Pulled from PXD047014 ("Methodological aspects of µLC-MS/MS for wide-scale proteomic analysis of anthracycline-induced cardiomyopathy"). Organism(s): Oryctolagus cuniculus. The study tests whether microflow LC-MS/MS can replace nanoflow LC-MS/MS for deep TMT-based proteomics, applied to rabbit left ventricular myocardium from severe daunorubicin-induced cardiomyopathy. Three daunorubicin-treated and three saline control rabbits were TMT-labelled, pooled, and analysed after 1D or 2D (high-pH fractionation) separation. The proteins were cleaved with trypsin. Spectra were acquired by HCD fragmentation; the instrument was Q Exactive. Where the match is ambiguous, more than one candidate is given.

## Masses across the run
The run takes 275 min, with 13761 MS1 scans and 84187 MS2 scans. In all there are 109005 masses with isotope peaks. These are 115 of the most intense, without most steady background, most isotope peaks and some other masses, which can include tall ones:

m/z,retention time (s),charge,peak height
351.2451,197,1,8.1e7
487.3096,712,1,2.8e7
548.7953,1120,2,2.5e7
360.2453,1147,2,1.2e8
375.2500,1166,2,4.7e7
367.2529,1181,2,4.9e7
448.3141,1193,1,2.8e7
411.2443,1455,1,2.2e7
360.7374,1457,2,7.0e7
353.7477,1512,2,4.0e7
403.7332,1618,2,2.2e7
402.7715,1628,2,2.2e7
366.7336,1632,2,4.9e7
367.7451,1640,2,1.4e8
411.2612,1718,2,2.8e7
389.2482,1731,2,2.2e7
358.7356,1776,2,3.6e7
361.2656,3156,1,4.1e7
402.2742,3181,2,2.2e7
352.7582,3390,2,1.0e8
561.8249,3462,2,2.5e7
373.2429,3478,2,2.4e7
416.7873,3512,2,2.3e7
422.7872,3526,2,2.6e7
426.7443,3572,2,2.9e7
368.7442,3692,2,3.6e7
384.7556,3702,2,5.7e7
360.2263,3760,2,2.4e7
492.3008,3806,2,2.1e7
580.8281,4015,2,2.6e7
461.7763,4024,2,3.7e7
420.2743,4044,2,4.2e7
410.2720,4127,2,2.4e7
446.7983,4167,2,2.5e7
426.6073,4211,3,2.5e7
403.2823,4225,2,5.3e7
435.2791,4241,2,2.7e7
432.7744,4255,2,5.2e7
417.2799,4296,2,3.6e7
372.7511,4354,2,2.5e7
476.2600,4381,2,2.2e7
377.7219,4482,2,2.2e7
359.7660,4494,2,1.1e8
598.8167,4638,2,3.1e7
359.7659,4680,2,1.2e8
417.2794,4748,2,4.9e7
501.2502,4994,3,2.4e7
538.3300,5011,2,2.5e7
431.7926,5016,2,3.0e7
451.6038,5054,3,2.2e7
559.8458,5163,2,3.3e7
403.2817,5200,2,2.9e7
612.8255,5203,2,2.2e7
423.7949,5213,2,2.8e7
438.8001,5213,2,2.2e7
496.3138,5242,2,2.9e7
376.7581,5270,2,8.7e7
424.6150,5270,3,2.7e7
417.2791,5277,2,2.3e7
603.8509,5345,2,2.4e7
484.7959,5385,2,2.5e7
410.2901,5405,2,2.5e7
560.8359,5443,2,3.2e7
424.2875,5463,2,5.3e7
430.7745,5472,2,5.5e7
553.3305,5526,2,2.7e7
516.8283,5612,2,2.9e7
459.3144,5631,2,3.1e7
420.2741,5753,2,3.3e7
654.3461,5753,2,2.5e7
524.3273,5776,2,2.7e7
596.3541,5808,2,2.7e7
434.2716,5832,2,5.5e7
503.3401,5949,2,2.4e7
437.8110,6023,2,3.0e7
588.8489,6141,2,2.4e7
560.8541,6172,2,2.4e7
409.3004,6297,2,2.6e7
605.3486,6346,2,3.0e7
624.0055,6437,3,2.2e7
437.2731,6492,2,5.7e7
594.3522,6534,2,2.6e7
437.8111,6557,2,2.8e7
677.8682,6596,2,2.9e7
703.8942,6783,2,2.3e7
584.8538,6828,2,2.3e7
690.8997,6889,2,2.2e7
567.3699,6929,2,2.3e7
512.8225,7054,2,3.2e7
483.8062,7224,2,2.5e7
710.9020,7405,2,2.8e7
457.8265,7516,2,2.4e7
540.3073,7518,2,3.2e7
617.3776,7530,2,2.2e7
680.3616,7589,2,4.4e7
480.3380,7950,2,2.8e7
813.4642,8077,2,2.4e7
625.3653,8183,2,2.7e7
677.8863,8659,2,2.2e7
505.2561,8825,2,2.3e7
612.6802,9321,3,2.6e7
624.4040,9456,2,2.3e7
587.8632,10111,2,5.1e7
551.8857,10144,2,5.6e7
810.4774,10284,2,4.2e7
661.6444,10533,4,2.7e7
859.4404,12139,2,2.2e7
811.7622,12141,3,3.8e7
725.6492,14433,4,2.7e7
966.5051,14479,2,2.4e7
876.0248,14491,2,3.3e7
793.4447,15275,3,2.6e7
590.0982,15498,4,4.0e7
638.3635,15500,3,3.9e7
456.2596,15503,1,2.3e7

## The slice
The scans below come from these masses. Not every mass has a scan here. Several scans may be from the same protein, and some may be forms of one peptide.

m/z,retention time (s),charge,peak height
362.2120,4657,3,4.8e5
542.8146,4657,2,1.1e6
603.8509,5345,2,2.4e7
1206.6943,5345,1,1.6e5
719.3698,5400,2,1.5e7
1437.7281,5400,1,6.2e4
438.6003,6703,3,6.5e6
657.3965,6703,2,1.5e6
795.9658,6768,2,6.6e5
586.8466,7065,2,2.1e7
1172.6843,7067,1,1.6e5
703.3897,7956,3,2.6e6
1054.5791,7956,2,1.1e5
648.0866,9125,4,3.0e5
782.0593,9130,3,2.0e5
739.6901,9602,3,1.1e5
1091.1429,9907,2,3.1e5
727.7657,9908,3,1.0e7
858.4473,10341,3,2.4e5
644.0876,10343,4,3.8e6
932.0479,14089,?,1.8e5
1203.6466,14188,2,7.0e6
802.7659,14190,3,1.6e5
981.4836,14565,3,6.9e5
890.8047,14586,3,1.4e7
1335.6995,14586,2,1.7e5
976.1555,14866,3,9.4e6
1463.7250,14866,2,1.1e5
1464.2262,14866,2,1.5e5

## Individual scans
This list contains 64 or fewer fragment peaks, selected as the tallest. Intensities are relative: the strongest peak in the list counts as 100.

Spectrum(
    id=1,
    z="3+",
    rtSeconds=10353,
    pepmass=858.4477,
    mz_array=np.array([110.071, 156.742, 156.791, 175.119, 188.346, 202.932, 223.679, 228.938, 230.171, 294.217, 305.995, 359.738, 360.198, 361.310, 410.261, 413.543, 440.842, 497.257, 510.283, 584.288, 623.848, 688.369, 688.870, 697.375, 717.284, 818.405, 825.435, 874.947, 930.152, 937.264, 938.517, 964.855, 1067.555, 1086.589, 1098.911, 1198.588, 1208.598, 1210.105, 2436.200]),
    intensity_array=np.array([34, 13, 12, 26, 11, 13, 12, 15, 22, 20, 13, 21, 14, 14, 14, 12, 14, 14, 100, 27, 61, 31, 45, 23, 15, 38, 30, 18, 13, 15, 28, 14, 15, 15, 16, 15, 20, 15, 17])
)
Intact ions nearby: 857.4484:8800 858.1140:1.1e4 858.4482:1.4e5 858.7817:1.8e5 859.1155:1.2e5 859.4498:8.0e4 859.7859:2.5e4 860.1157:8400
Best candidate: [TMT6plex]-K[TMT6plex]MEGDLNEMEIQLSHANR [almost certain]
Ion assignments:
110.071: H immonium
175.119: y(1)
230.171: cleaved tag
294.217: b(1) 2+
359.738: b(2) 2+
360.198: y(3)
497.257: y(4)
510.283: b(5) 2+
584.288: y(5)
623.848: b(7) 2+
688.369: b(8) 2+
688.870: b(8) 2+ isotope
697.375: y(6)
818.405: b(10) 2+
825.435: y(7)
874.947: b(11) 2+
938.517: y(8)
1067.555: y(9)
1198.588: y(10)

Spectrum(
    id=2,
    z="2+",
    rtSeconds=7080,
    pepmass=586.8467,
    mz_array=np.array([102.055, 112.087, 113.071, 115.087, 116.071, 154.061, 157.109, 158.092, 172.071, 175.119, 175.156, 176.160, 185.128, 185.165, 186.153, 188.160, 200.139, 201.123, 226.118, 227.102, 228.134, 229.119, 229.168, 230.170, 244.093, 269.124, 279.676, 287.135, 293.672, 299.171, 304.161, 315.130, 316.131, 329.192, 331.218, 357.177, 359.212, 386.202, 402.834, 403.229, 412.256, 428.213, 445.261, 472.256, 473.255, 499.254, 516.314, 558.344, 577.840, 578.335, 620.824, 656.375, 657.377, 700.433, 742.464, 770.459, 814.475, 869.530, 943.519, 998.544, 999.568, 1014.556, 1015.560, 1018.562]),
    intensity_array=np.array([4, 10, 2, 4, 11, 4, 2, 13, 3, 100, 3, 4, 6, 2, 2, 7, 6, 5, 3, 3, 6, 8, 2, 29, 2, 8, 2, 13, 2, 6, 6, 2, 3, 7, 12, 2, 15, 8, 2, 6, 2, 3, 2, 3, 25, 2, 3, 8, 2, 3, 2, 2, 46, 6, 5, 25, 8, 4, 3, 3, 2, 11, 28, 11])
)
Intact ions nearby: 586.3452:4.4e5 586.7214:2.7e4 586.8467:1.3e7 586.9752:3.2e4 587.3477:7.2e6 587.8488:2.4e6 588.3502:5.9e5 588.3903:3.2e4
Best candidate: [TMT6plex]-ENIAIVER [almost certain]
Ion assignments:
102.055: E immonium
112.087: R-NH3 immonium
157.109: y(1)-H2O
158.092: y(1)-NH3
175.119: y(1)
185.128: int(IA)
200.139: int(NI-CO)
201.123: int(VE-CO)
228.134: int(NI)
229.119: int(VE)
230.170: cleaved tag
287.135: y(2)-NH3
299.171: int(NIA)
304.161: y(2)
331.218: a(1)
359.212: b(1)
386.202: y(3)-NH3
403.229: y(3)
412.256: int(NIAI)
445.261: a(2)
473.255: b(2)
516.314: y(4)
558.344: a(3)
577.840: parent-H2O 2+
578.335: parent-NH3 2+
657.377: b(4)
700.433: y(6)
742.464: a(5)
770.459: b(5)
814.475: y(7)
869.530: b(6)

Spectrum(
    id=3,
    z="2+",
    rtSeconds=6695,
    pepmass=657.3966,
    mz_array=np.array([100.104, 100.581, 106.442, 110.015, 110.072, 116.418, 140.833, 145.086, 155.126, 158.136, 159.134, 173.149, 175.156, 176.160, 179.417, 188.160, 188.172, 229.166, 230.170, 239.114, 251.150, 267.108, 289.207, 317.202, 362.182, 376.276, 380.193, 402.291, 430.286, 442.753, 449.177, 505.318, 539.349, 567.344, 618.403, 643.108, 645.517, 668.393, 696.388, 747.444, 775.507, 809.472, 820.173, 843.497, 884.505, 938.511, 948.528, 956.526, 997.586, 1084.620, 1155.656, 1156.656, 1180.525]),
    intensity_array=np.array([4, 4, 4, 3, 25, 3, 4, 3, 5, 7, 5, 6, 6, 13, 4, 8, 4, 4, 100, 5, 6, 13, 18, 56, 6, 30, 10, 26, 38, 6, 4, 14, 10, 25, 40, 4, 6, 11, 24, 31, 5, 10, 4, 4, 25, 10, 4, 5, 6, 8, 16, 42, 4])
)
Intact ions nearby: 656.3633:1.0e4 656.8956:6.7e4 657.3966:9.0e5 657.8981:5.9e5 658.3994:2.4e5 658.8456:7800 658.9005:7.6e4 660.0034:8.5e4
Best candidate: [TMT6plex]-SIHELEK[TMT6plex] [almost certain]
Ion assignments:
110.072: H immonium
230.170: cleaved tag
239.114: int(HE-CO)
251.150: int(IH)
267.108: int(HE)
289.207: a(1)
317.202: b(1)
362.182: int(IHE-H2O)
376.276: y(1)
380.193: int(IHE)
402.291: a(2)
430.286: b(2)
442.753: y(5) 2+
505.318: y(2)
539.349: a(3)
567.344: b(3)
618.403: y(3)
668.393: a(4)
696.388: b(4)
747.444: y(4)
809.472: b(5)
884.505: y(5)
938.511: b(6)
997.586: y(6)

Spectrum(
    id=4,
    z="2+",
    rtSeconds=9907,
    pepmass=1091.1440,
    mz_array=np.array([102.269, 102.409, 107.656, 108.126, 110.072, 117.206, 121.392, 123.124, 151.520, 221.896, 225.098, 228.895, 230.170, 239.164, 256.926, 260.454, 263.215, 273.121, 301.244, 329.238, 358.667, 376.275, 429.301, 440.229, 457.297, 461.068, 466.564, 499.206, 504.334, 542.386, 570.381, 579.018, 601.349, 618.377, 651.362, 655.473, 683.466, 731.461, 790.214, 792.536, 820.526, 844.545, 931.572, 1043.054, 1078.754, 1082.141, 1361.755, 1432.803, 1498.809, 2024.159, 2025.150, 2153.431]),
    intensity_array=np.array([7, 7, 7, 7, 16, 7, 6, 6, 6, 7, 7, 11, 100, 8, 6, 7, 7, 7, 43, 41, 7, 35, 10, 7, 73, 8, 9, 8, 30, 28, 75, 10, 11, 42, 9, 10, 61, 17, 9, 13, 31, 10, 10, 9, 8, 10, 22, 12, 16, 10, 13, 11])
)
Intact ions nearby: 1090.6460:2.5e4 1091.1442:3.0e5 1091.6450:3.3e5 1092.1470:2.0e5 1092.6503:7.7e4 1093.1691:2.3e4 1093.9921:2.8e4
Best candidate: [TMT6plex]-VQLLHSQNTSLINQK[TMT6plex] [almost certain]
Ion assignments:
110.072: H immonium
225.098: int(HS)
230.170: cleaved tag
301.244: a(1)
329.238: b(1)
376.275: y(1)
429.301: a(2)
457.297: b(2)
504.334: y(2)
542.386: a(3)
570.381: b(3)
601.349: y(3)-NH3
618.377: y(3)
655.473: a(4)
683.466: b(4)
731.461: y(4)
820.526: b(5)
844.545: y(5)
931.572: y(6)
1082.141: parent-H2O 2+
1361.755: y(10)
1432.803: b(11)-H2O
1498.809: y(11)

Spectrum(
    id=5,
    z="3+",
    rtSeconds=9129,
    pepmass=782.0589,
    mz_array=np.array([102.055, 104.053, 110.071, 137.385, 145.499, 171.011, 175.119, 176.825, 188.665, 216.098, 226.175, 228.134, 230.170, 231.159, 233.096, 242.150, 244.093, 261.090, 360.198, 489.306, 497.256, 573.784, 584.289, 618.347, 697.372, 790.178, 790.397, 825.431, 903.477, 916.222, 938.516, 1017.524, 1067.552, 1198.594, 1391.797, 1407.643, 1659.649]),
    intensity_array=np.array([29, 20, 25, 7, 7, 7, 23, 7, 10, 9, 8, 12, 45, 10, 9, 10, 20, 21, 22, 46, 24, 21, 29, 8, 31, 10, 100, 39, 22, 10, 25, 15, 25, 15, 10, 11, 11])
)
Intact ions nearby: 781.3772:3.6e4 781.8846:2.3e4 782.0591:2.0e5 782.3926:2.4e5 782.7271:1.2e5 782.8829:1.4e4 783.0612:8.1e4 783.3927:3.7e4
Compared with scan 1, the neutral mass is about 229.17 Da lighter. Recurring here: that scan's y(3), y(4), y(5), y(6), y(7), y(8), y(9) and y(10). Shifted by that mass, divided by the ion's charge: that scan's b(8) 2+ to 573.784.
Best candidate: K[TMT6plex]MEGDLNEMEIQLSHANR [almost certain]
Ion assignments:
102.055: E immonium
104.053: M immonium
110.071: H immonium
175.119: y(1)
216.098: int(NE-CO)
228.134: int(LN)
230.170: cleaved tag
233.096: int(ME-CO)
242.150: int(IQ)
244.093: int(NE)
261.090: int(ME)
360.198: y(3)
489.306: b(2)
497.256: y(4)
573.784: b(8) 2+
584.289: y(5)
618.347: b(3)
697.372: y(6)
790.397: b(5)
825.431: y(7)
903.477: b(6)
938.516: y(8)
1017.524: b(7)
1067.552: y(9)
1198.594: y(10)

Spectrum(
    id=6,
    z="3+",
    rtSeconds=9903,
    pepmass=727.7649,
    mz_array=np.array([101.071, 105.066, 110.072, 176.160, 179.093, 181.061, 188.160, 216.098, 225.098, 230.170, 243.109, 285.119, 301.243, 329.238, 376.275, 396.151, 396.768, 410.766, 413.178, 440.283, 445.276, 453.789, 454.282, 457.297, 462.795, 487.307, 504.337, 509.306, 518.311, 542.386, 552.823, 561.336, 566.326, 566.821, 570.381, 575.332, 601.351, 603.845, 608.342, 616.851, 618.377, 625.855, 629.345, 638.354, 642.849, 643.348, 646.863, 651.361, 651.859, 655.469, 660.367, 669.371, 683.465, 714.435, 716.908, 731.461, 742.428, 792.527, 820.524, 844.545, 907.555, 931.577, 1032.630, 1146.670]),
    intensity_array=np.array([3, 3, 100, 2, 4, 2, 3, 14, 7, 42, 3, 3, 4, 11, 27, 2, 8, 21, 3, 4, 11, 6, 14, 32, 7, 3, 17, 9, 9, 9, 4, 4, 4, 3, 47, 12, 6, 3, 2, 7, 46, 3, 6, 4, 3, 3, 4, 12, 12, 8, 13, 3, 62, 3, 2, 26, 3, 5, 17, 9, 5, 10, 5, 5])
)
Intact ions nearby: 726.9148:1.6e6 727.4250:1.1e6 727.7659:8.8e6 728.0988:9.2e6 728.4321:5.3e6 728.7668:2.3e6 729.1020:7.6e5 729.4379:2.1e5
The same neutral mass as scan 4, in a different charge state and at about the same time. Shared peaks include that scan's b(4), b(5), y(1), y(2), y(3), y(4), y(5) and y(6).
Best candidate: [TMT6plex]-VQLLHSQNTSLINQK[TMT6plex] [almost certain]
Ion assignments:
101.071: Q immonium
110.072: H immonium
216.098: int(SQ)
225.098: int(HS)
230.170: cleaved tag
243.109: int(QN)
301.243: a(1)
329.238: b(1)
376.275: y(1)
410.766: b(5) 2+
445.276: b(6)-H2O 2+
454.282: b(6) 2+
457.297: b(2)
487.307: y(2)-NH3
504.337: y(2)
509.306: b(7)-H2O 2+
518.311: b(7) 2+
542.386: a(3)
566.326: b(8)-H2O 2+
566.821: b(8)-NH3 2+
570.381: b(3)
575.332: b(8) 2+
601.351: y(3)-NH3
616.851: b(9)-H2O 2+
618.377: y(3)
625.855: b(9) 2+
655.469: a(4)
660.367: b(10)-H2O 2+
669.371: b(10) 2+
683.465: b(4)
714.435: y(4)-NH3
716.908: b(11)-H2O 2+
731.461: y(4)
792.527: a(5)
820.524: b(5)
844.545: y(5)
907.555: b(6)
931.577: y(6)
1032.630: y(7)
1146.670: y(8)

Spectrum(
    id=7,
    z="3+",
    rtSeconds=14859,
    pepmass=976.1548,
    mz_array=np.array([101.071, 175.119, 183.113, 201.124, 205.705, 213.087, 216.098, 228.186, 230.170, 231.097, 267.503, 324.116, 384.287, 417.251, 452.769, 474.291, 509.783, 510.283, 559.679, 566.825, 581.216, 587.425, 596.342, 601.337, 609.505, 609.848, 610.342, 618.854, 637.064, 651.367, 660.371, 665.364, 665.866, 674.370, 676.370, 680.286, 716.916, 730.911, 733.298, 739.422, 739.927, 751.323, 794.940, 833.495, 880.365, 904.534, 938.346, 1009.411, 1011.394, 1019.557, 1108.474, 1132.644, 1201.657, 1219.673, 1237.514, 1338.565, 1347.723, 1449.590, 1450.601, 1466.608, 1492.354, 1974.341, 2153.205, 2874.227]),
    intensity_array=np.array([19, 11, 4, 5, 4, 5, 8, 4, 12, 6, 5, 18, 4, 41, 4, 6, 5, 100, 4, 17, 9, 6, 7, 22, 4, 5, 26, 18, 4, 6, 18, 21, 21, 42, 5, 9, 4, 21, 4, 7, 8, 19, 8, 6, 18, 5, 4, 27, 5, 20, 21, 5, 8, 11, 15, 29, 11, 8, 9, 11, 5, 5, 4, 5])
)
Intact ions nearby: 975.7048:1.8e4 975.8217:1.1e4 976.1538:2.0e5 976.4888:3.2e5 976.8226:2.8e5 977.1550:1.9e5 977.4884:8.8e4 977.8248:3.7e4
Best candidate: [TMT6plex]-K[TMT6plex]MDADLSQLQTEVEEAVQEC[Methylthio]R [almost certain]
Ion assignments:
101.071: Q immonium
175.119: y(1)
183.113: int(LS-H2O)
201.124: int(LS)
213.087: int(TE-H2O)
216.098: int(SQ)
230.170: cleaved tag
231.097: int(TE)
324.116: y(2)
417.251: b(3) 2+
452.769: b(4) 2+
510.283: b(5) 2+
566.825: b(6) 2+
581.216: y(4)
587.425: b(1)
601.337: b(7)-H2O 2+
610.342: b(7) 2+
665.364: b(8)-H2O 2+
665.866: b(8)-H2O 2+ isotope
674.370: b(8) 2+
680.286: y(5)
730.911: b(9) 2+
751.323: y(6)
794.940: b(10) 2+
833.495: b(3)
880.365: y(7)
904.534: b(4)
1009.411: y(8)
1019.557: b(5)
1108.474: y(9)
1132.644: b(6)
1201.657: b(7)-H2O
1219.673: b(7)
1237.514: y(10)
1338.565: y(11)
1347.723: b(8)
1449.590: y(12)-NH3
1450.601: y(12)-NH3 isotope

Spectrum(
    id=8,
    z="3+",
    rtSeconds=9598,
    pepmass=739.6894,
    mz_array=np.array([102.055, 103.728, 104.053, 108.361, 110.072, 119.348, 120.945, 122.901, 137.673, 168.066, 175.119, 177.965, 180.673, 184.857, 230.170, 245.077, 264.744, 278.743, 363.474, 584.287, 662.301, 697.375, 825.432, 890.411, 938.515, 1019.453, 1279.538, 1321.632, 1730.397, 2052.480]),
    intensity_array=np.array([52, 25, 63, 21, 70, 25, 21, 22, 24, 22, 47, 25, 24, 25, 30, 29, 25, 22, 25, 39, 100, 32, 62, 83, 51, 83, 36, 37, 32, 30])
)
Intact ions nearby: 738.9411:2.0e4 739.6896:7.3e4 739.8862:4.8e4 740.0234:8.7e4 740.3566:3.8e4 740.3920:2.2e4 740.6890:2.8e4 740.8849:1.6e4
Relative to scan 5, this peptide measures about 127.11 Da lighter. Shared peaks include scan 5's y(1), y(5), y(6), y(7) and y(8). Shifted by that mass: scan 5's b(7) to 890.411 (b(6) here).
Best candidate: [TMT6plex]-MEGDLN[Deamidated]EMEIQLSHANR [almost certain]
Ion assignments:
102.055: E immonium
104.053: M immonium
110.072: H immonium
175.119: y(1)
230.170: cleaved tag
245.077: int(N[Deamidated]E)
584.287: y(5)
662.301: b(4)
697.375: y(6)
825.432: y(7)
890.411: b(6)
938.515: y(8)
1019.453: b(7)
1279.538: b(9)

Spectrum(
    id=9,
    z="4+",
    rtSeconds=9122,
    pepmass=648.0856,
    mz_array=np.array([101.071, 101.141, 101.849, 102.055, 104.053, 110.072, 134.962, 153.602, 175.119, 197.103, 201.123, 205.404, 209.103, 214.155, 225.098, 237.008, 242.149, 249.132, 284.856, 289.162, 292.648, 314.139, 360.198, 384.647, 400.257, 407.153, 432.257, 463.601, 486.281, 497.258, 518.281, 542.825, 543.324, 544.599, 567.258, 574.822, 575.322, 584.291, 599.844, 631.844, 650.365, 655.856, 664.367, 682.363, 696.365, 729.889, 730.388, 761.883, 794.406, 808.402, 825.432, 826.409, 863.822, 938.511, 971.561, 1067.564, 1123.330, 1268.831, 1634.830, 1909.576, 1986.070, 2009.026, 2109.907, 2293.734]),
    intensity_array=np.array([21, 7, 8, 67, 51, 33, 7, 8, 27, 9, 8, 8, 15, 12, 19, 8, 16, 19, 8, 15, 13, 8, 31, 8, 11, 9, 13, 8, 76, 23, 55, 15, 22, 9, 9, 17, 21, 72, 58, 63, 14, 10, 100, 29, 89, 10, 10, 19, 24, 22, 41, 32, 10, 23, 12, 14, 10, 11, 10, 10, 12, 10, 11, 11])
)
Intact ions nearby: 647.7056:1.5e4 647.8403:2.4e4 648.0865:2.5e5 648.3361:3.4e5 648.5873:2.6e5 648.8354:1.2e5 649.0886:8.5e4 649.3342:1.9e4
Relative to scan 1, this peptide measures about 15.99 Da heavier. The peaks in common include that scan's y(1), y(3), y(4), y(5), y(7), y(8) and y(9). Moved by the same mass, divided by the ion's charge: scan 1's b(5) 2+ to 518.281, b(7) 2+ to 631.844, b(8) 2+ to 696.365, b(10) 2+ to 826.409.
Best candidate: [TMT6plex]-K[TMT6plex]M[Oxidation]EGDLNEMEIQLSHANR [almost certain]
Ion assignments:
101.071: Q immonium
102.055: E immonium
104.053: M immonium
110.072: H immonium
175.119: y(1)
197.103: int(SH-CO)
201.123: int(LS)
209.103: int(HA)
214.155: int(IQ-CO)
225.098: int(SH)
242.149: int(IQ)
249.132: y(4) 2+
289.162: y(2)
292.648: y(5) 2+
360.198: y(3)
432.257: b(3) 2+
497.258: y(4)
518.281: b(5) 2+
567.258: y(5)-NH3
574.822: b(6) 2+
575.322: b(6) 2+ isotope
584.291: y(5)
631.844: b(7) 2+
696.365: b(8) 2+
761.883: b(9) 2+
808.402: y(7)-NH3
825.432: y(7)
826.409: b(10) 2+
938.511: y(8)
971.561: b(5)-CH4SO
1067.564: y(9)

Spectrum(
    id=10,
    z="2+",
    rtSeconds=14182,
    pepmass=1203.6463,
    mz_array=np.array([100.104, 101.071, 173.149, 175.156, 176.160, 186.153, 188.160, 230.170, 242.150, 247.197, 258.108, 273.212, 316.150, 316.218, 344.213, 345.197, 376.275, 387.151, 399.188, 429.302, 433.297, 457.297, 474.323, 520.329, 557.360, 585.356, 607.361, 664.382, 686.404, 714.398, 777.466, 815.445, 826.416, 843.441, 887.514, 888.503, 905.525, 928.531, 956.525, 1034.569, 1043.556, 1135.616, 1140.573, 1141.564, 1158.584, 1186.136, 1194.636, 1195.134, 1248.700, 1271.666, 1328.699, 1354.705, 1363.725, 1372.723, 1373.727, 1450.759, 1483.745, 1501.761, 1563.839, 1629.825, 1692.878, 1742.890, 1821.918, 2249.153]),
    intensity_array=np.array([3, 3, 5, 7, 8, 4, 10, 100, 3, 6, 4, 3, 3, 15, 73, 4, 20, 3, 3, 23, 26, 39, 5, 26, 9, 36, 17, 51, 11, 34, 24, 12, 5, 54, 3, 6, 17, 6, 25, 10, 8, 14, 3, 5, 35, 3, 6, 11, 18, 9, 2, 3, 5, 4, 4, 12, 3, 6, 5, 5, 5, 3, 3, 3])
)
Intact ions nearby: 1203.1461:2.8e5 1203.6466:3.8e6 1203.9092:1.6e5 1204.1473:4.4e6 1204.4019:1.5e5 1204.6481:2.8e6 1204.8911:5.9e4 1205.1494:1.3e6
Best candidate: [TMT6plex]-NLQEEISDLTEQLGSSGK[TMT6plex] [almost certain]
Ion assignments:
101.071: Q immonium
230.170: cleaved tag
242.150: int(LQ)
258.108: int(QE)
316.150: int(ISD)
316.218: a(1)
344.213: b(1)
376.275: y(1)
387.151: int(QEE)
429.302: a(2)
433.297: y(2)
457.297: b(2)
520.329: y(3)
557.360: a(3)
585.356: b(3)
607.361: y(4)
664.382: y(5)
686.404: a(4)
714.398: b(4)
777.466: y(6)
815.445: a(5)
826.416: b(5)-NH3
843.441: b(5)
887.514: y(7)-H2O
888.503: y(7)-NH3
905.525: y(7)
928.531: a(6)
956.525: b(6)
1034.569: y(8)
1043.556: b(7)
1135.616: y(9)
1140.573: b(8)-H2O
1141.564: b(8)-NH3
1158.584: b(8)
1194.636: parent-H2O 2+
1195.134: parent-NH3 2+
1248.700: y(10)
1271.666: b(9)
1354.705: b(10)-H2O
1363.725: y(11)
1372.723: b(10)
1373.727: b(10) isotope
1450.759: y(12)
1483.745: b(11)-H2O
1501.761: b(11)
1563.839: y(13)
1629.825: b(12)
1692.878: y(14)
1742.890: b(13)
1821.918: y(15)

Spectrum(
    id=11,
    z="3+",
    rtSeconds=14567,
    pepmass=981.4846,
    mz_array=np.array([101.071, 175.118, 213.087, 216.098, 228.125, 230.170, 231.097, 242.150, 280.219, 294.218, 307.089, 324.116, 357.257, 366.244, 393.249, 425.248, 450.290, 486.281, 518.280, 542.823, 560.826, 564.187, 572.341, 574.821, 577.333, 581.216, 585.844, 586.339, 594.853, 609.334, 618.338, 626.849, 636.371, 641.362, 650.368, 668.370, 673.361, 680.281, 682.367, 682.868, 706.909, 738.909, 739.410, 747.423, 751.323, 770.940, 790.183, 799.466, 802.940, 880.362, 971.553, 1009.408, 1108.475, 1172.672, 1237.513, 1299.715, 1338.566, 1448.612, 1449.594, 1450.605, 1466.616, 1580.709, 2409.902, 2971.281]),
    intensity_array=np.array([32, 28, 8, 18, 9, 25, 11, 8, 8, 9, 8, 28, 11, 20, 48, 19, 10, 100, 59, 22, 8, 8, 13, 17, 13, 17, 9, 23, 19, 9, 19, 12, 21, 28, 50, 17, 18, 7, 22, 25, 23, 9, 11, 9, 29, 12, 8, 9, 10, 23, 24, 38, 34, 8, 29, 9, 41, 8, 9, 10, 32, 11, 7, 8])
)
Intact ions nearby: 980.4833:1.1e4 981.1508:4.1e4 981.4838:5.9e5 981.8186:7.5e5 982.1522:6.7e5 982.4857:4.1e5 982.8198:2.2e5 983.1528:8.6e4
Relative to scan 7, this peptide measures about 15.99 Da heavier. Shared peaks include scan 7's y(4), y(5), y(6), y(7), y(8), y(9), y(10) and y(11). Moved by the same mass, divided by the ion's charge: scan 7's b(3) 2+ to 425.248, b(5) 2+ to 518.280, b(6) 2+ to 574.821, b(7) 2+ to 618.338, b(8) 2+ to 682.367.
Best candidate: [TMT6plex]-K[TMT6plex]M[Oxidation]DADLSQLQTEVEEAVQEC[Methylthio]R [almost certain]
Ion assignments:
101.071: Q immonium
175.118: y(1)
213.087: int(TE-H2O)
216.098: int(SQ)
230.170: cleaved tag
231.097: int(TE)
242.150: int(QL)
294.218: b(1) 2+
307.089: y(2)-NH3
324.116: y(2)
425.248: b(3) 2+
518.280: b(5) 2+
564.187: y(4)-NH3
574.821: b(6) 2+
581.216: y(4)
609.334: b(7)-H2O 2+
618.338: b(7) 2+
673.361: b(8)-H2O 2+
680.281: y(5)
682.367: b(8) 2+
682.868: b(8) 2+ isotope
738.909: b(9) 2+
739.410: b(9) 2+ isotope
751.323: y(6)
802.940: b(10) 2+
880.362: y(7)
971.553: b(5)-CH4SO
1009.408: y(8)
1108.475: y(9)
1237.513: y(10)
1338.566: y(11)
1448.612: y(12)-H2O
1449.594: y(12)-NH3
1450.605: y(12)-NH3 isotope
1466.616: y(12)

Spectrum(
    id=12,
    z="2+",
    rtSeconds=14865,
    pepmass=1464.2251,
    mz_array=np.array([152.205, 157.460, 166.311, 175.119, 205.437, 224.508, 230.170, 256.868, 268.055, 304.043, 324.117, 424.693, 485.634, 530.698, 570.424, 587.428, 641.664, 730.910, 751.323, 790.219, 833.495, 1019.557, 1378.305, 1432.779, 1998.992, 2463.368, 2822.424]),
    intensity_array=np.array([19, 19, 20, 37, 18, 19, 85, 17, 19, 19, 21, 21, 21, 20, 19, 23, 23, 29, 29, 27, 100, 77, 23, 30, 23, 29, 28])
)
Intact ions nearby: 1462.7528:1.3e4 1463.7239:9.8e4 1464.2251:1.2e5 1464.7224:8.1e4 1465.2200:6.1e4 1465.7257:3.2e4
Best candidate: [TMT6plex]-K[TMT6plex]MDADLSQLQTEVEEAVQEC[Methylthio]R with an M+1 precursor [highly likely]
Ion assignments:
175.119: y(1)
230.170: cleaved tag
324.117: y(2)
587.428: b(1)
751.323: y(6)
833.495: b(3)
1019.557: b(5)

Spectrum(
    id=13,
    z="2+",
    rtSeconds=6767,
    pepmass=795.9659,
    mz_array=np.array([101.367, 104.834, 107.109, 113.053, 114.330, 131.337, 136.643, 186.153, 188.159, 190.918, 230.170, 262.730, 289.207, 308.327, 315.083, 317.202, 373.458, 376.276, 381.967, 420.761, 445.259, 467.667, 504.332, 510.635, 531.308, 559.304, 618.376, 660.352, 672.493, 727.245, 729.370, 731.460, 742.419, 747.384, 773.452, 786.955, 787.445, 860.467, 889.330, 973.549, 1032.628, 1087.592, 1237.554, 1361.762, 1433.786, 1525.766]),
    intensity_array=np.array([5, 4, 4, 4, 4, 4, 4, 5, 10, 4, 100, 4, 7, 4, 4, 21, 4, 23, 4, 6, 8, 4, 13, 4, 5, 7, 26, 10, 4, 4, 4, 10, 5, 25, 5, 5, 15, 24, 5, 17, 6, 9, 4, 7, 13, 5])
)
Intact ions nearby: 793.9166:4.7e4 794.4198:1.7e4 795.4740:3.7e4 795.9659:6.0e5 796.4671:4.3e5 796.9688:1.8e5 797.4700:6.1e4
Against scan 6, this peptide measures about 590.36 Da lighter. The peaks in common include scan 6's y(1), y(2), y(3), y(4) and y(7). Moved by the same mass: that scan's b(6) to 317.202 (b(1) here).
Best candidate: [TMT6plex]-SQNTSLINQK[TMT6plex] [almost certain]
Ion assignments:
230.170: cleaved tag
289.207: a(1)
317.202: b(1)
376.276: y(1)
445.259: b(2)
504.332: y(2)
531.308: a(3)
559.304: b(3)
618.376: y(3)
660.352: b(4)
729.370: b(5)-H2O
731.460: y(4)
747.384: b(5)
786.955: parent-H2O 2+
787.445: parent-NH3 2+
860.467: b(6)
973.549: b(7)
1032.628: y(7)
1087.592: b(8)

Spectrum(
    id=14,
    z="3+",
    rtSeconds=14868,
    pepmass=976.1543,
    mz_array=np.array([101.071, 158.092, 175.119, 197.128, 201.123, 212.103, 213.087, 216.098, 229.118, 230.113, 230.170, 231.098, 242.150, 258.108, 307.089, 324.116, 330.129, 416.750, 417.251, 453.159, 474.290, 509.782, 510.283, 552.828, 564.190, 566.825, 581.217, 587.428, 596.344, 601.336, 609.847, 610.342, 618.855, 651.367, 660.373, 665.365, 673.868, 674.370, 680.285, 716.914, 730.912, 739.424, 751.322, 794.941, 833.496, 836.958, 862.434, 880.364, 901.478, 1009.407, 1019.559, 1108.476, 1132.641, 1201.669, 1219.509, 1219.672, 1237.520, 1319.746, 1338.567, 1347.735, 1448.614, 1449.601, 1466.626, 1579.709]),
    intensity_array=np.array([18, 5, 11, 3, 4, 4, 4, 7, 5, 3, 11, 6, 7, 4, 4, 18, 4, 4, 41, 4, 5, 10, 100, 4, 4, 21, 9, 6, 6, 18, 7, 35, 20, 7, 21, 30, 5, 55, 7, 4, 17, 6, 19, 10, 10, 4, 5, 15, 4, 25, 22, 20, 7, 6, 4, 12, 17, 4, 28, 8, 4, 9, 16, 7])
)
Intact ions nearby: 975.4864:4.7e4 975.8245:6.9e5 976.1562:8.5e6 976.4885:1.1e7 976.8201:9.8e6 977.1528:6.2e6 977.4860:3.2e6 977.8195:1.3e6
Same precursor as scan 7 and at about the same time. Recurring here: scan 7's y(4), y(5), y(6), y(7), y(8), y(9), y(10) and y(11).
Best candidate: [TMT6plex]-K[TMT6plex]MDADLSQLQTEVEEAVQEC[Methylthio]R [almost certain]
Ion assignments:
101.071: Q immonium
158.092: y(1)-NH3
175.119: y(1)
201.123: int(LS)
212.103: int(QT-H2O)
213.087: int(TE-H2O)
216.098: int(SQ)
229.118: int(DL)
230.113: int(QT)
230.170: cleaved tag
231.098: int(TE)
242.150: int(QL)
258.108: int(QE)
307.089: y(2)-NH3
324.116: y(2)
330.129: int(EEA)
417.251: b(3) 2+
453.159: y(3)
510.283: b(5) 2+
564.190: y(4)-NH3
566.825: b(6) 2+
581.217: y(4)
587.428: b(1)
601.336: b(7)-H2O 2+
610.342: b(7) 2+
665.365: b(8)-H2O 2+
674.370: b(8) 2+
680.285: y(5)
730.912: b(9) 2+
751.322: y(6)
794.941: b(10) 2+
833.496: b(3)
836.958: b(11)-NH3 2+
880.364: y(7)
901.478: b(12)-NH3 2+
1009.407: y(8)
1019.559: b(5)
1108.476: y(9)
1132.641: b(6)
1201.669: b(7)-H2O
1219.509: y(10)-H2O
1219.672: b(7)
1237.520: y(10)
1319.746: a(8)
1338.567: y(11)
1347.735: b(8)
1448.614: y(12)-H2O
1449.601: y(12)-NH3
1466.626: y(12)
1579.709: y(13)

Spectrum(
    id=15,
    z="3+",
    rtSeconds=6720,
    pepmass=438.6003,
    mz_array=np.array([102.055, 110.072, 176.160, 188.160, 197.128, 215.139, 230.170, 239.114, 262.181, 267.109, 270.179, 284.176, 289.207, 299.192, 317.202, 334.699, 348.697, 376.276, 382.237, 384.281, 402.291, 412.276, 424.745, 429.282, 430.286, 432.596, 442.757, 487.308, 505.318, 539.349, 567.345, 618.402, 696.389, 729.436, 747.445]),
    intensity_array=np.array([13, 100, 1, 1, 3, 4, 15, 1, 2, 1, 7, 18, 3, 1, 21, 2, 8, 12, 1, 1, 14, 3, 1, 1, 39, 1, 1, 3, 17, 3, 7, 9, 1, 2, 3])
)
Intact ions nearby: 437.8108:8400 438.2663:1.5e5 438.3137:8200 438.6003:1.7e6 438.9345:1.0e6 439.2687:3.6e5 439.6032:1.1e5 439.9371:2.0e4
Same neutral mass as scan 3, at another charge and at about the same time. Shared peaks include scan 3's b(2), b(3), b(4), y(1), y(2), y(3), y(4) and y(5) 2+.
Best candidate: [TMT6plex]-SIHELEK[TMT6plex] [almost certain]
Ion assignments:
102.055: E immonium
110.072: H immonium
230.170: cleaved tag
239.114: int(HE-CO)
267.109: int(HE)
284.176: b(3) 2+
289.207: a(1)
317.202: b(1)
348.697: b(4) 2+
376.276: y(1)
402.291: a(2)
412.276: b(2)-H2O
430.286: b(2)
432.596: parent-H2O 3+
442.757: y(5) 2+
487.308: y(2)-H2O
505.318: y(2)
539.349: a(3)
567.345: b(3)
618.402: y(3)
696.389: b(4)
729.436: y(4)-H2O
747.445: y(4)

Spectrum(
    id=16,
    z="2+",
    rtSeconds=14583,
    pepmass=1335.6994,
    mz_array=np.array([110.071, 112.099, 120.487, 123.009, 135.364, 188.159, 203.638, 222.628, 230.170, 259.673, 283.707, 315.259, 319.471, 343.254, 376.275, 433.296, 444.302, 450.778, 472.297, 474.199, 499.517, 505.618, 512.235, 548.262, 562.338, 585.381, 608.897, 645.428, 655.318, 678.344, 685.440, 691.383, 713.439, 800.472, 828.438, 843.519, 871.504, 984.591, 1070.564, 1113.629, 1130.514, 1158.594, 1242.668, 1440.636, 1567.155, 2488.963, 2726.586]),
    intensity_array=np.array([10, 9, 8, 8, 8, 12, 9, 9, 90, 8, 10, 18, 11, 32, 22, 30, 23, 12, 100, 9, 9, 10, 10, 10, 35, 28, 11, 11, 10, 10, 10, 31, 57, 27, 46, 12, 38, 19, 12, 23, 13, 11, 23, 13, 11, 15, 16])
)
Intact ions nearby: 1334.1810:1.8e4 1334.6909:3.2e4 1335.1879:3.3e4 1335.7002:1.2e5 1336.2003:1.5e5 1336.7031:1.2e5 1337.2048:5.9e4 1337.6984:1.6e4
Best candidate: [TMT6plex]-LELQSALEEAEASLEHEEGK[TMT6plex] [almost certain]
Ion assignments:
110.071: H immonium
230.170: cleaved tag
315.259: a(1)
343.254: b(1)
376.275: y(1)
433.296: y(2)
444.302: a(2)
472.297: b(2)
562.338: y(3)
585.381: b(3)
685.440: a(4)
691.383: y(4)
713.439: b(4)
800.472: b(5)
828.438: y(5)
871.504: b(6)
984.591: b(7)
1070.564: y(7)
1113.629: b(8)
1242.668: b(9)

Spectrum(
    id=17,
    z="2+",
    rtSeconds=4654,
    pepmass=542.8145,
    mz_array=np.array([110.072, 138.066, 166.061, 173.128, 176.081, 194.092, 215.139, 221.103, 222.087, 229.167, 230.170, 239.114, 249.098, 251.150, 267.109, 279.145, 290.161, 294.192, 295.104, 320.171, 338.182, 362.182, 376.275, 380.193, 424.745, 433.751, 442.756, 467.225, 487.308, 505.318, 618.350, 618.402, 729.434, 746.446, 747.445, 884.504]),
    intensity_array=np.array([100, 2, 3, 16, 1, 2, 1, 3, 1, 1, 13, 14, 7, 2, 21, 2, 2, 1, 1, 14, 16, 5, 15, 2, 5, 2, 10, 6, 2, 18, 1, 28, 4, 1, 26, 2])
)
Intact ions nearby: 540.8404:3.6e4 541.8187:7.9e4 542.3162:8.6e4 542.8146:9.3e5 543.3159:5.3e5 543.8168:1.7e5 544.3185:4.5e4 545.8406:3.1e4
Against scan 3, the neutral mass is about 229.16 Da lighter. Shared peaks include that scan's y(1), y(2), y(3), y(4), y(5) and y(5) 2+. Shifted by that mass: that scan's b(3) to 338.182, b(4) to 467.225.
Best candidate: SIHELEK[TMT6plex] [almost certain]
Ion assignments:
110.072: H immonium
173.128: a(2)
230.170: cleaved tag
239.114: int(HE-CO)
249.098: int(HE-H2O)
251.150: int(IH)
267.109: int(HE)
320.171: b(3)-H2O
338.182: b(3)
362.182: int(IHE-H2O)
376.275: y(1)
380.193: int(IHE)
433.751: y(5)-H2O 2+
442.756: y(5) 2+
467.225: b(4)
487.308: y(2)-H2O
505.318: y(2)
618.402: y(3)
729.434: y(4)-H2O
747.445: y(4)
884.504: y(5)

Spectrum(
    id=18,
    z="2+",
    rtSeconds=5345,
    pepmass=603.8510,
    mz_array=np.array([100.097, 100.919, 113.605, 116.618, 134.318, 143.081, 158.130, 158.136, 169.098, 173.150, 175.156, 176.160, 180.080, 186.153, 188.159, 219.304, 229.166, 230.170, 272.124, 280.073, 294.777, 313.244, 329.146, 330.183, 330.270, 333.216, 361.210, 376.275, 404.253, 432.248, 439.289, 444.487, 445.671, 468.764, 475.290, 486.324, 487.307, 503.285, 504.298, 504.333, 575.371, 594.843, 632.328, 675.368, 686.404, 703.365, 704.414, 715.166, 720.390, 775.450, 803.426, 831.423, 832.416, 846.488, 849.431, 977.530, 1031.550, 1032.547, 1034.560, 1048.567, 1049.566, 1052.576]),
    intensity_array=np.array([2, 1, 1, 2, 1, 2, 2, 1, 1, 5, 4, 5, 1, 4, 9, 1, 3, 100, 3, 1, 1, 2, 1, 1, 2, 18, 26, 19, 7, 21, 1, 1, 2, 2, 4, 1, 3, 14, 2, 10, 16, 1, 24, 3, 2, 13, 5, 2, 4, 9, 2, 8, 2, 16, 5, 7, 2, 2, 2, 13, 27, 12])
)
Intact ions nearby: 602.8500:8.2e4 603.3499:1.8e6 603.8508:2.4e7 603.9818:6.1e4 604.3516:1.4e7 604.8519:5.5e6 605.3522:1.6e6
Best candidate: [TMT6plex]-MAAEAQK[TMT6plex] [almost certain]
Ion assignments:
143.081: int(AA)
230.170: cleaved tag
272.124: int(AAE)
329.146: int(EAQ)
333.216: a(1)
361.210: b(1)
376.275: y(1)
404.253: a(2)
432.248: b(2)
475.290: a(3)
486.324: y(2)-H2O
487.307: y(2)-NH3
503.285: b(3)
504.333: y(2)
575.371: y(3)
594.843: parent-H2O 2+
632.328: b(4)
675.368: a(5)
686.404: y(4)-H2O
703.365: b(5)
704.414: y(4)
775.450: y(5)
803.426: a(6)
831.423: b(6)
846.488: y(6)

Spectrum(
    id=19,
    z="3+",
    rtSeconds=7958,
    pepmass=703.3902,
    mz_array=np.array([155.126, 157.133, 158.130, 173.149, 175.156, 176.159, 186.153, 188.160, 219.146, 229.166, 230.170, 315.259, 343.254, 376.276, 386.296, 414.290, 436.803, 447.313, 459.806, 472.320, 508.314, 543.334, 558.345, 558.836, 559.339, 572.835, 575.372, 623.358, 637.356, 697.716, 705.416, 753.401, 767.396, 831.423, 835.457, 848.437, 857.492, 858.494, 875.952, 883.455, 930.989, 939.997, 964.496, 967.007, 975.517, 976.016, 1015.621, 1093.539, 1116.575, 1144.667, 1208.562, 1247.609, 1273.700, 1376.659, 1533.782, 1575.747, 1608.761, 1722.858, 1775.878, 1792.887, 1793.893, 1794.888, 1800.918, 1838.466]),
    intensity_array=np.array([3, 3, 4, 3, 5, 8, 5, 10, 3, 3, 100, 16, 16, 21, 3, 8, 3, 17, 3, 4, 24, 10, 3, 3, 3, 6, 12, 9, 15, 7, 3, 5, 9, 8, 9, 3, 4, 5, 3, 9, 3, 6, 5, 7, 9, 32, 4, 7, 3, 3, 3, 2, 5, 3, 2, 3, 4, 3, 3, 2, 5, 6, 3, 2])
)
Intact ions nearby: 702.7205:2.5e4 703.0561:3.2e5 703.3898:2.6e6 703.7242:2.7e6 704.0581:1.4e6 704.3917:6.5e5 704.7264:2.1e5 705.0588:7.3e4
Best candidate: [TMT6plex]-LAEK[TMT6plex]DEEMEQAK[TMT6plex] [almost certain]
Ion assignments:
230.170: cleaved tag
315.259: a(1)
343.254: b(1)
376.276: y(1)
386.296: a(2)
414.290: b(2)
447.313: y(2)
508.314: b(5) 2+
543.334: b(3)
558.345: y(3)-NH3
572.835: b(6) 2+
575.372: y(3)
637.356: b(7) 2+
697.716: parent-NH3 3+
767.396: b(9) 2+
831.423: b(10) 2+
835.457: y(5)
883.455: y(11) 2+
964.496: y(6)
1015.621: b(5)
1093.539: y(7)
1144.667: b(6)
1208.562: y(8)
1273.700: b(7)
1533.782: b(9)

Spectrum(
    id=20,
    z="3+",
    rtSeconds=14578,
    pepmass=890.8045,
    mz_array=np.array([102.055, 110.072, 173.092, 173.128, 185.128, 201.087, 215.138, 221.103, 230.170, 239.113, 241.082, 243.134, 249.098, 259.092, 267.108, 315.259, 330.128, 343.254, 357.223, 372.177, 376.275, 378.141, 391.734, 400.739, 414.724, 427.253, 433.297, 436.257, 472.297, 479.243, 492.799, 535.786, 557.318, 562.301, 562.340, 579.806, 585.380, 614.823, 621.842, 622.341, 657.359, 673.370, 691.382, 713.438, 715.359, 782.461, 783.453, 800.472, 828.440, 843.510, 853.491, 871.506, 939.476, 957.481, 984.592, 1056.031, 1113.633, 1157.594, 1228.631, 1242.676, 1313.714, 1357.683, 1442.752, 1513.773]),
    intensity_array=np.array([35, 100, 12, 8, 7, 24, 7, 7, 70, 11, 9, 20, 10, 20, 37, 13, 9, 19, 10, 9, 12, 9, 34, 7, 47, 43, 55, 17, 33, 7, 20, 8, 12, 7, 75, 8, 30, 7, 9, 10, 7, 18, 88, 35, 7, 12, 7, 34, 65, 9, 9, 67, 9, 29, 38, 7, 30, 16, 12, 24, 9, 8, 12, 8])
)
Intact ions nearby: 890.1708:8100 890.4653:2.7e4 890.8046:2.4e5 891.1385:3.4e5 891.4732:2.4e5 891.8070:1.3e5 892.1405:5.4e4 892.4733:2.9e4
Same neutral mass as scan 16, at another charge and at about the same time. Shared peaks include that scan's b(7), b(8), b(9), y(1), y(2), y(3), y(4) and y(5).
Best candidate: [TMT6plex]-LELQSALEEAEASLEHEEGK[TMT6plex] [almost certain]
Ion assignments:
102.055: E immonium
110.072: H immonium
173.092: int(EA-CO)
185.128: int(AL)
201.087: int(EA)
215.138: int(EL-CO)
230.170: cleaved tag
239.113: int(EH-CO)
241.082: int(EE-H2O)
243.134: int(EL)
249.098: int(EH-H2O)
259.092: int(EE)
267.108: int(EH)
315.259: a(1)
330.128: int(EEA)
343.254: b(1)
372.177: int(LEE)
376.275: y(1)
414.724: y(5) 2+
433.297: y(2)
472.297: b(2)
479.243: y(6) 2+
535.786: y(7) 2+
562.340: y(3)
585.380: b(3)
614.823: y(9) 2+
673.370: y(4)-H2O
691.382: y(4)
713.438: b(4)
782.461: b(5)-H2O
800.472: b(5)
828.440: y(5)
843.510: a(6)
853.491: b(6)-H2O
871.506: b(6)
939.476: y(6)-H2O
957.481: y(6)
984.592: b(7)
1113.633: b(8)
1157.594: y(8)
1228.631: y(9)
1242.676: b(9)
1313.714: b(10)
1357.683: y(10)
1442.752: b(11)

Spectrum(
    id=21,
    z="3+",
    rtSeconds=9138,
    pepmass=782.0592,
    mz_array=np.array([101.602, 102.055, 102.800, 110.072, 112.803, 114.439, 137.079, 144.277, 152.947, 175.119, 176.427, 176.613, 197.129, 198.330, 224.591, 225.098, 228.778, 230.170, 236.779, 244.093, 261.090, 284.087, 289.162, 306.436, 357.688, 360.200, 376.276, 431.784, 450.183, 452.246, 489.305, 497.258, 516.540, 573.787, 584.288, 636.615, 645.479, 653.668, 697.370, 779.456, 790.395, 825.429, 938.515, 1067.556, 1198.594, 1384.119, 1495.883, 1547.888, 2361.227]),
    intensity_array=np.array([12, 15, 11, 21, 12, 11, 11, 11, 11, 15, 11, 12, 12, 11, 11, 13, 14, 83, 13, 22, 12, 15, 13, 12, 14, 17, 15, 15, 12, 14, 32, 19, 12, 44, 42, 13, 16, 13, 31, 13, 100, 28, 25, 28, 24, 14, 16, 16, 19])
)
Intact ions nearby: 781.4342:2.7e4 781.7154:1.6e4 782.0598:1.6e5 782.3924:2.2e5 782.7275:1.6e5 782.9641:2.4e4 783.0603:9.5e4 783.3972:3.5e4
The same precursor as scan 5 and at about the same time. Shared peaks include scan 5's y(3), y(4), y(5), y(6), y(7), y(8), y(9) and y(10).
Best candidate: K[TMT6plex]MEGDLNEMEIQLSHANR [highly likely]; or [TMT6plex]-KMEGDLNEMEIQLSHANR [less likely]
Ion assignments under the best match:
102.055: E immonium
110.072: H immonium
175.119: y(1)
225.098: int(SH)
230.170: cleaved tag
244.093: int(NE)
261.090: int(ME)
289.162: y(2)
360.200: y(3)
452.246: b(6) 2+
489.305: b(2)
497.258: y(4)
573.787: b(8) 2+
584.288: y(5)
697.370: y(6)
790.395: b(5)
825.429: y(7)
938.515: y(8)
1067.556: y(9)
1198.594: y(10)

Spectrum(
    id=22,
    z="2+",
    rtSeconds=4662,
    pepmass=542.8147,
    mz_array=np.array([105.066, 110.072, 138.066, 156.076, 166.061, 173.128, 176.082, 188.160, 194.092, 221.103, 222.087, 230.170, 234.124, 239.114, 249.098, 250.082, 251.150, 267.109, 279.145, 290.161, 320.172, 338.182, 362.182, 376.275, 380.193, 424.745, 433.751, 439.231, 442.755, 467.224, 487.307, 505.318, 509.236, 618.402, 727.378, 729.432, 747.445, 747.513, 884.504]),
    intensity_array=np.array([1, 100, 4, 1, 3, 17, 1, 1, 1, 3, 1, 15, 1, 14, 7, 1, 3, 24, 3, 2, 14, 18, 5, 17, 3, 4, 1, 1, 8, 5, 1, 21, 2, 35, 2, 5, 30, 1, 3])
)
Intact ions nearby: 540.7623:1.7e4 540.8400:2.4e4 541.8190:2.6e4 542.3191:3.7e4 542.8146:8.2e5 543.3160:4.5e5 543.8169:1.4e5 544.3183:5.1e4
The same precursor as scan 17 and at about the same time. Shared peaks include that scan's b(3), b(4), y(1), y(2), y(3), y(4), y(5) and y(5) 2+.
Best candidate: SIHELEK[TMT6plex] [almost certain]
Ion assignments:
110.072: H immonium
173.128: a(2)
230.170: cleaved tag
239.114: int(HE-CO)
249.098: int(HE-H2O)
251.150: int(IH)
267.109: int(HE)
320.172: b(3)-H2O
338.182: b(3)
362.182: int(IHE-H2O)
376.275: y(1)
380.193: int(IHE)
433.751: y(5)-H2O 2+
439.231: a(4)
442.755: y(5) 2+
467.224: b(4)
487.307: y(2)-H2O
505.318: y(2)
509.236: int(HELE)
618.402: y(3)
729.432: y(4)-H2O
747.445: y(4)
884.504: y(5)

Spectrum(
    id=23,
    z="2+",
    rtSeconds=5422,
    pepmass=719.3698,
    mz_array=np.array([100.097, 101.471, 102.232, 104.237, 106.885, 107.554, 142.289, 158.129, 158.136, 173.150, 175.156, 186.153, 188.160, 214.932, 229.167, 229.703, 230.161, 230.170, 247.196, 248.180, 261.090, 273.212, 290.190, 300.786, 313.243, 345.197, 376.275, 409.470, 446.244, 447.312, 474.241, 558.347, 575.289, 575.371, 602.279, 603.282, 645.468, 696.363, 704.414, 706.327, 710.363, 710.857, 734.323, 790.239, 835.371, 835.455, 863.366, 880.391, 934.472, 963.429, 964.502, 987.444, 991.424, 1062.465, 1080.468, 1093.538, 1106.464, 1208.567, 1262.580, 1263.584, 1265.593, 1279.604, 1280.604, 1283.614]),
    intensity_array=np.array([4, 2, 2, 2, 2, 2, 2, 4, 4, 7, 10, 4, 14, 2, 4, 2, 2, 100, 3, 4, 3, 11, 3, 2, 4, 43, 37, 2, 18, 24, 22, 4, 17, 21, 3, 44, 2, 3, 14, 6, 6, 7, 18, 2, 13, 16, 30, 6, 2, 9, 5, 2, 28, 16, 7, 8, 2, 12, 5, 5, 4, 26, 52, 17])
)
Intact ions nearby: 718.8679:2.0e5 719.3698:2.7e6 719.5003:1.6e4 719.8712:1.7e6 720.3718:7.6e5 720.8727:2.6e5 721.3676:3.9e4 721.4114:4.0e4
Relative to scan 19, this peptide measures about 670.42 Da lighter. Shared peaks include scan 19's y(1), y(2), y(3), y(5), y(6) and y(7). Moved by the same mass: that scan's b(5) to 345.197 (b(1) here), b(6) to 474.241 (b(2) here), b(7) to 603.282 (b(3) here), b(9) to 863.366 (b(5) here).
Best candidate: [TMT6plex]-DEEMEQAK[TMT6plex] [almost certain]
Ion assignments:
230.170: cleaved tag
261.090: int(EM)
345.197: b(1)
376.275: y(1)
446.244: a(2)
447.312: y(2)
474.241: b(2)
558.347: y(3)-NH3
575.289: a(3)
575.371: y(3)
603.282: b(3)
704.414: y(4)
706.327: a(4)
710.363: parent-H2O 2+
710.857: parent-NH3 2+
734.323: b(4)
835.371: a(5)
835.455: y(5)
863.366: b(5)
963.429: a(6)
964.502: y(6)
991.424: b(6)
1062.465: b(7)
1093.538: y(7)

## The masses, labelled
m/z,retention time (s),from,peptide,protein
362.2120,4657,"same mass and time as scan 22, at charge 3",SIHELEK[TMT6plex],MYH7
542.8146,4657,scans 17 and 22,SIHELEK[TMT6plex],MYH7
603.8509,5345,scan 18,[TMT6plex]-MAAEAQK[TMT6plex],MYH7
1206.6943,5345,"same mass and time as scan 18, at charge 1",[TMT6plex]-MAAEAQK[TMT6plex],MYH7
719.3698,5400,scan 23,[TMT6plex]-DEEMEQAK[TMT6plex],MYH7
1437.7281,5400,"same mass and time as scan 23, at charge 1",[TMT6plex]-DEEMEQAK[TMT6plex],MYH7
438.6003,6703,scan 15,[TMT6plex]-SIHELEK[TMT6plex],MYH7
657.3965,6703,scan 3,[TMT6plex]-SIHELEK[TMT6plex],MYH7
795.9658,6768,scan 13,[TMT6plex]-SQNTSLINQK[TMT6plex],MYH7
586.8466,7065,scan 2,[TMT6plex]-ENIAIVER,MYH7
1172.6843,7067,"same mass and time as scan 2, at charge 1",[TMT6plex]-ENIAIVER,MYH7
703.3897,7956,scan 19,[TMT6plex]-LAEK[TMT6plex]DEEMEQAK[TMT6plex],MYH7
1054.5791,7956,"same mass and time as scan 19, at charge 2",[TMT6plex]-LAEK[TMT6plex]DEEMEQAK[TMT6plex],MYH7
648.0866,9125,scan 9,[TMT6plex]-K[TMT6plex]M[Oxidation]EGDLNEMEIQLSHANR,MYH7
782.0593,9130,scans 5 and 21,K[TMT6plex]MEGDLNEMEIQLSHANR,MYH7
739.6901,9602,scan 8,[TMT6plex]-MEGDLN[Deamidated]EMEIQLSHANR,MYH7
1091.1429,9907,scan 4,[TMT6plex]-VQLLHSQNTSLINQK[TMT6plex],MYH7
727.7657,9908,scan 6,[TMT6plex]-VQLLHSQNTSLINQK[TMT6plex],MYH7
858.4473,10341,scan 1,[TMT6plex]-K[TMT6plex]MEGDLNEMEIQLSHANR,MYH7
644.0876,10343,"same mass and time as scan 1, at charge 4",[TMT6plex]-K[TMT6plex]MEGDLNEMEIQLSHANR,MYH7
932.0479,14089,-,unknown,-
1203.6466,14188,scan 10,[TMT6plex]-NLQEEISDLTEQLGSSGK[TMT6plex],MYH7
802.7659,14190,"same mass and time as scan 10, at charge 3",[TMT6plex]-NLQEEISDLTEQLGSSGK[TMT6plex],MYH7
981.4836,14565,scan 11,[TMT6plex]-K[TMT6plex]M[Oxidation]DADLSQLQTEVEEAVQEC[Methylthio]R,MYH7
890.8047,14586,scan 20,[TMT6plex]-LELQSALEEAEASLEHEEGK[TMT6plex],MYH7
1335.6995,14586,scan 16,[TMT6plex]-LELQSALEEAEASLEHEEGK[TMT6plex],MYH7
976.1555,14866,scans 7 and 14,[TMT6plex]-K[TMT6plex]MDADLSQLQTEVEEAVQEC[Methylthio]R,MYH7
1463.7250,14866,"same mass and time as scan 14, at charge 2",[TMT6plex]-K[TMT6plex]MDADLSQLQTEVEEAVQEC[Methylthio]R,MYH7
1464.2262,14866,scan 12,[TMT6plex]-K[TMT6plex]MDADLSQLQTEVEEAVQEC[Methylthio]R with an M+1 precursor,MYH7

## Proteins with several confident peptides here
- Scans 1, 2, 3, 4, 5, 6, 7, 8, 9, 10, 11, 12, 13, 14, 15, 16, 17, 18, 19, 20, 21, 22 and 23: 12 peptides of Myosin-7 (MYH7, G1TW48). These scans cover residues 1504-1528, 1538-1557, 1576-1587, 1617-1641, 1669-1676, 1713-1727 and 1729-1749 of its 1935 residues.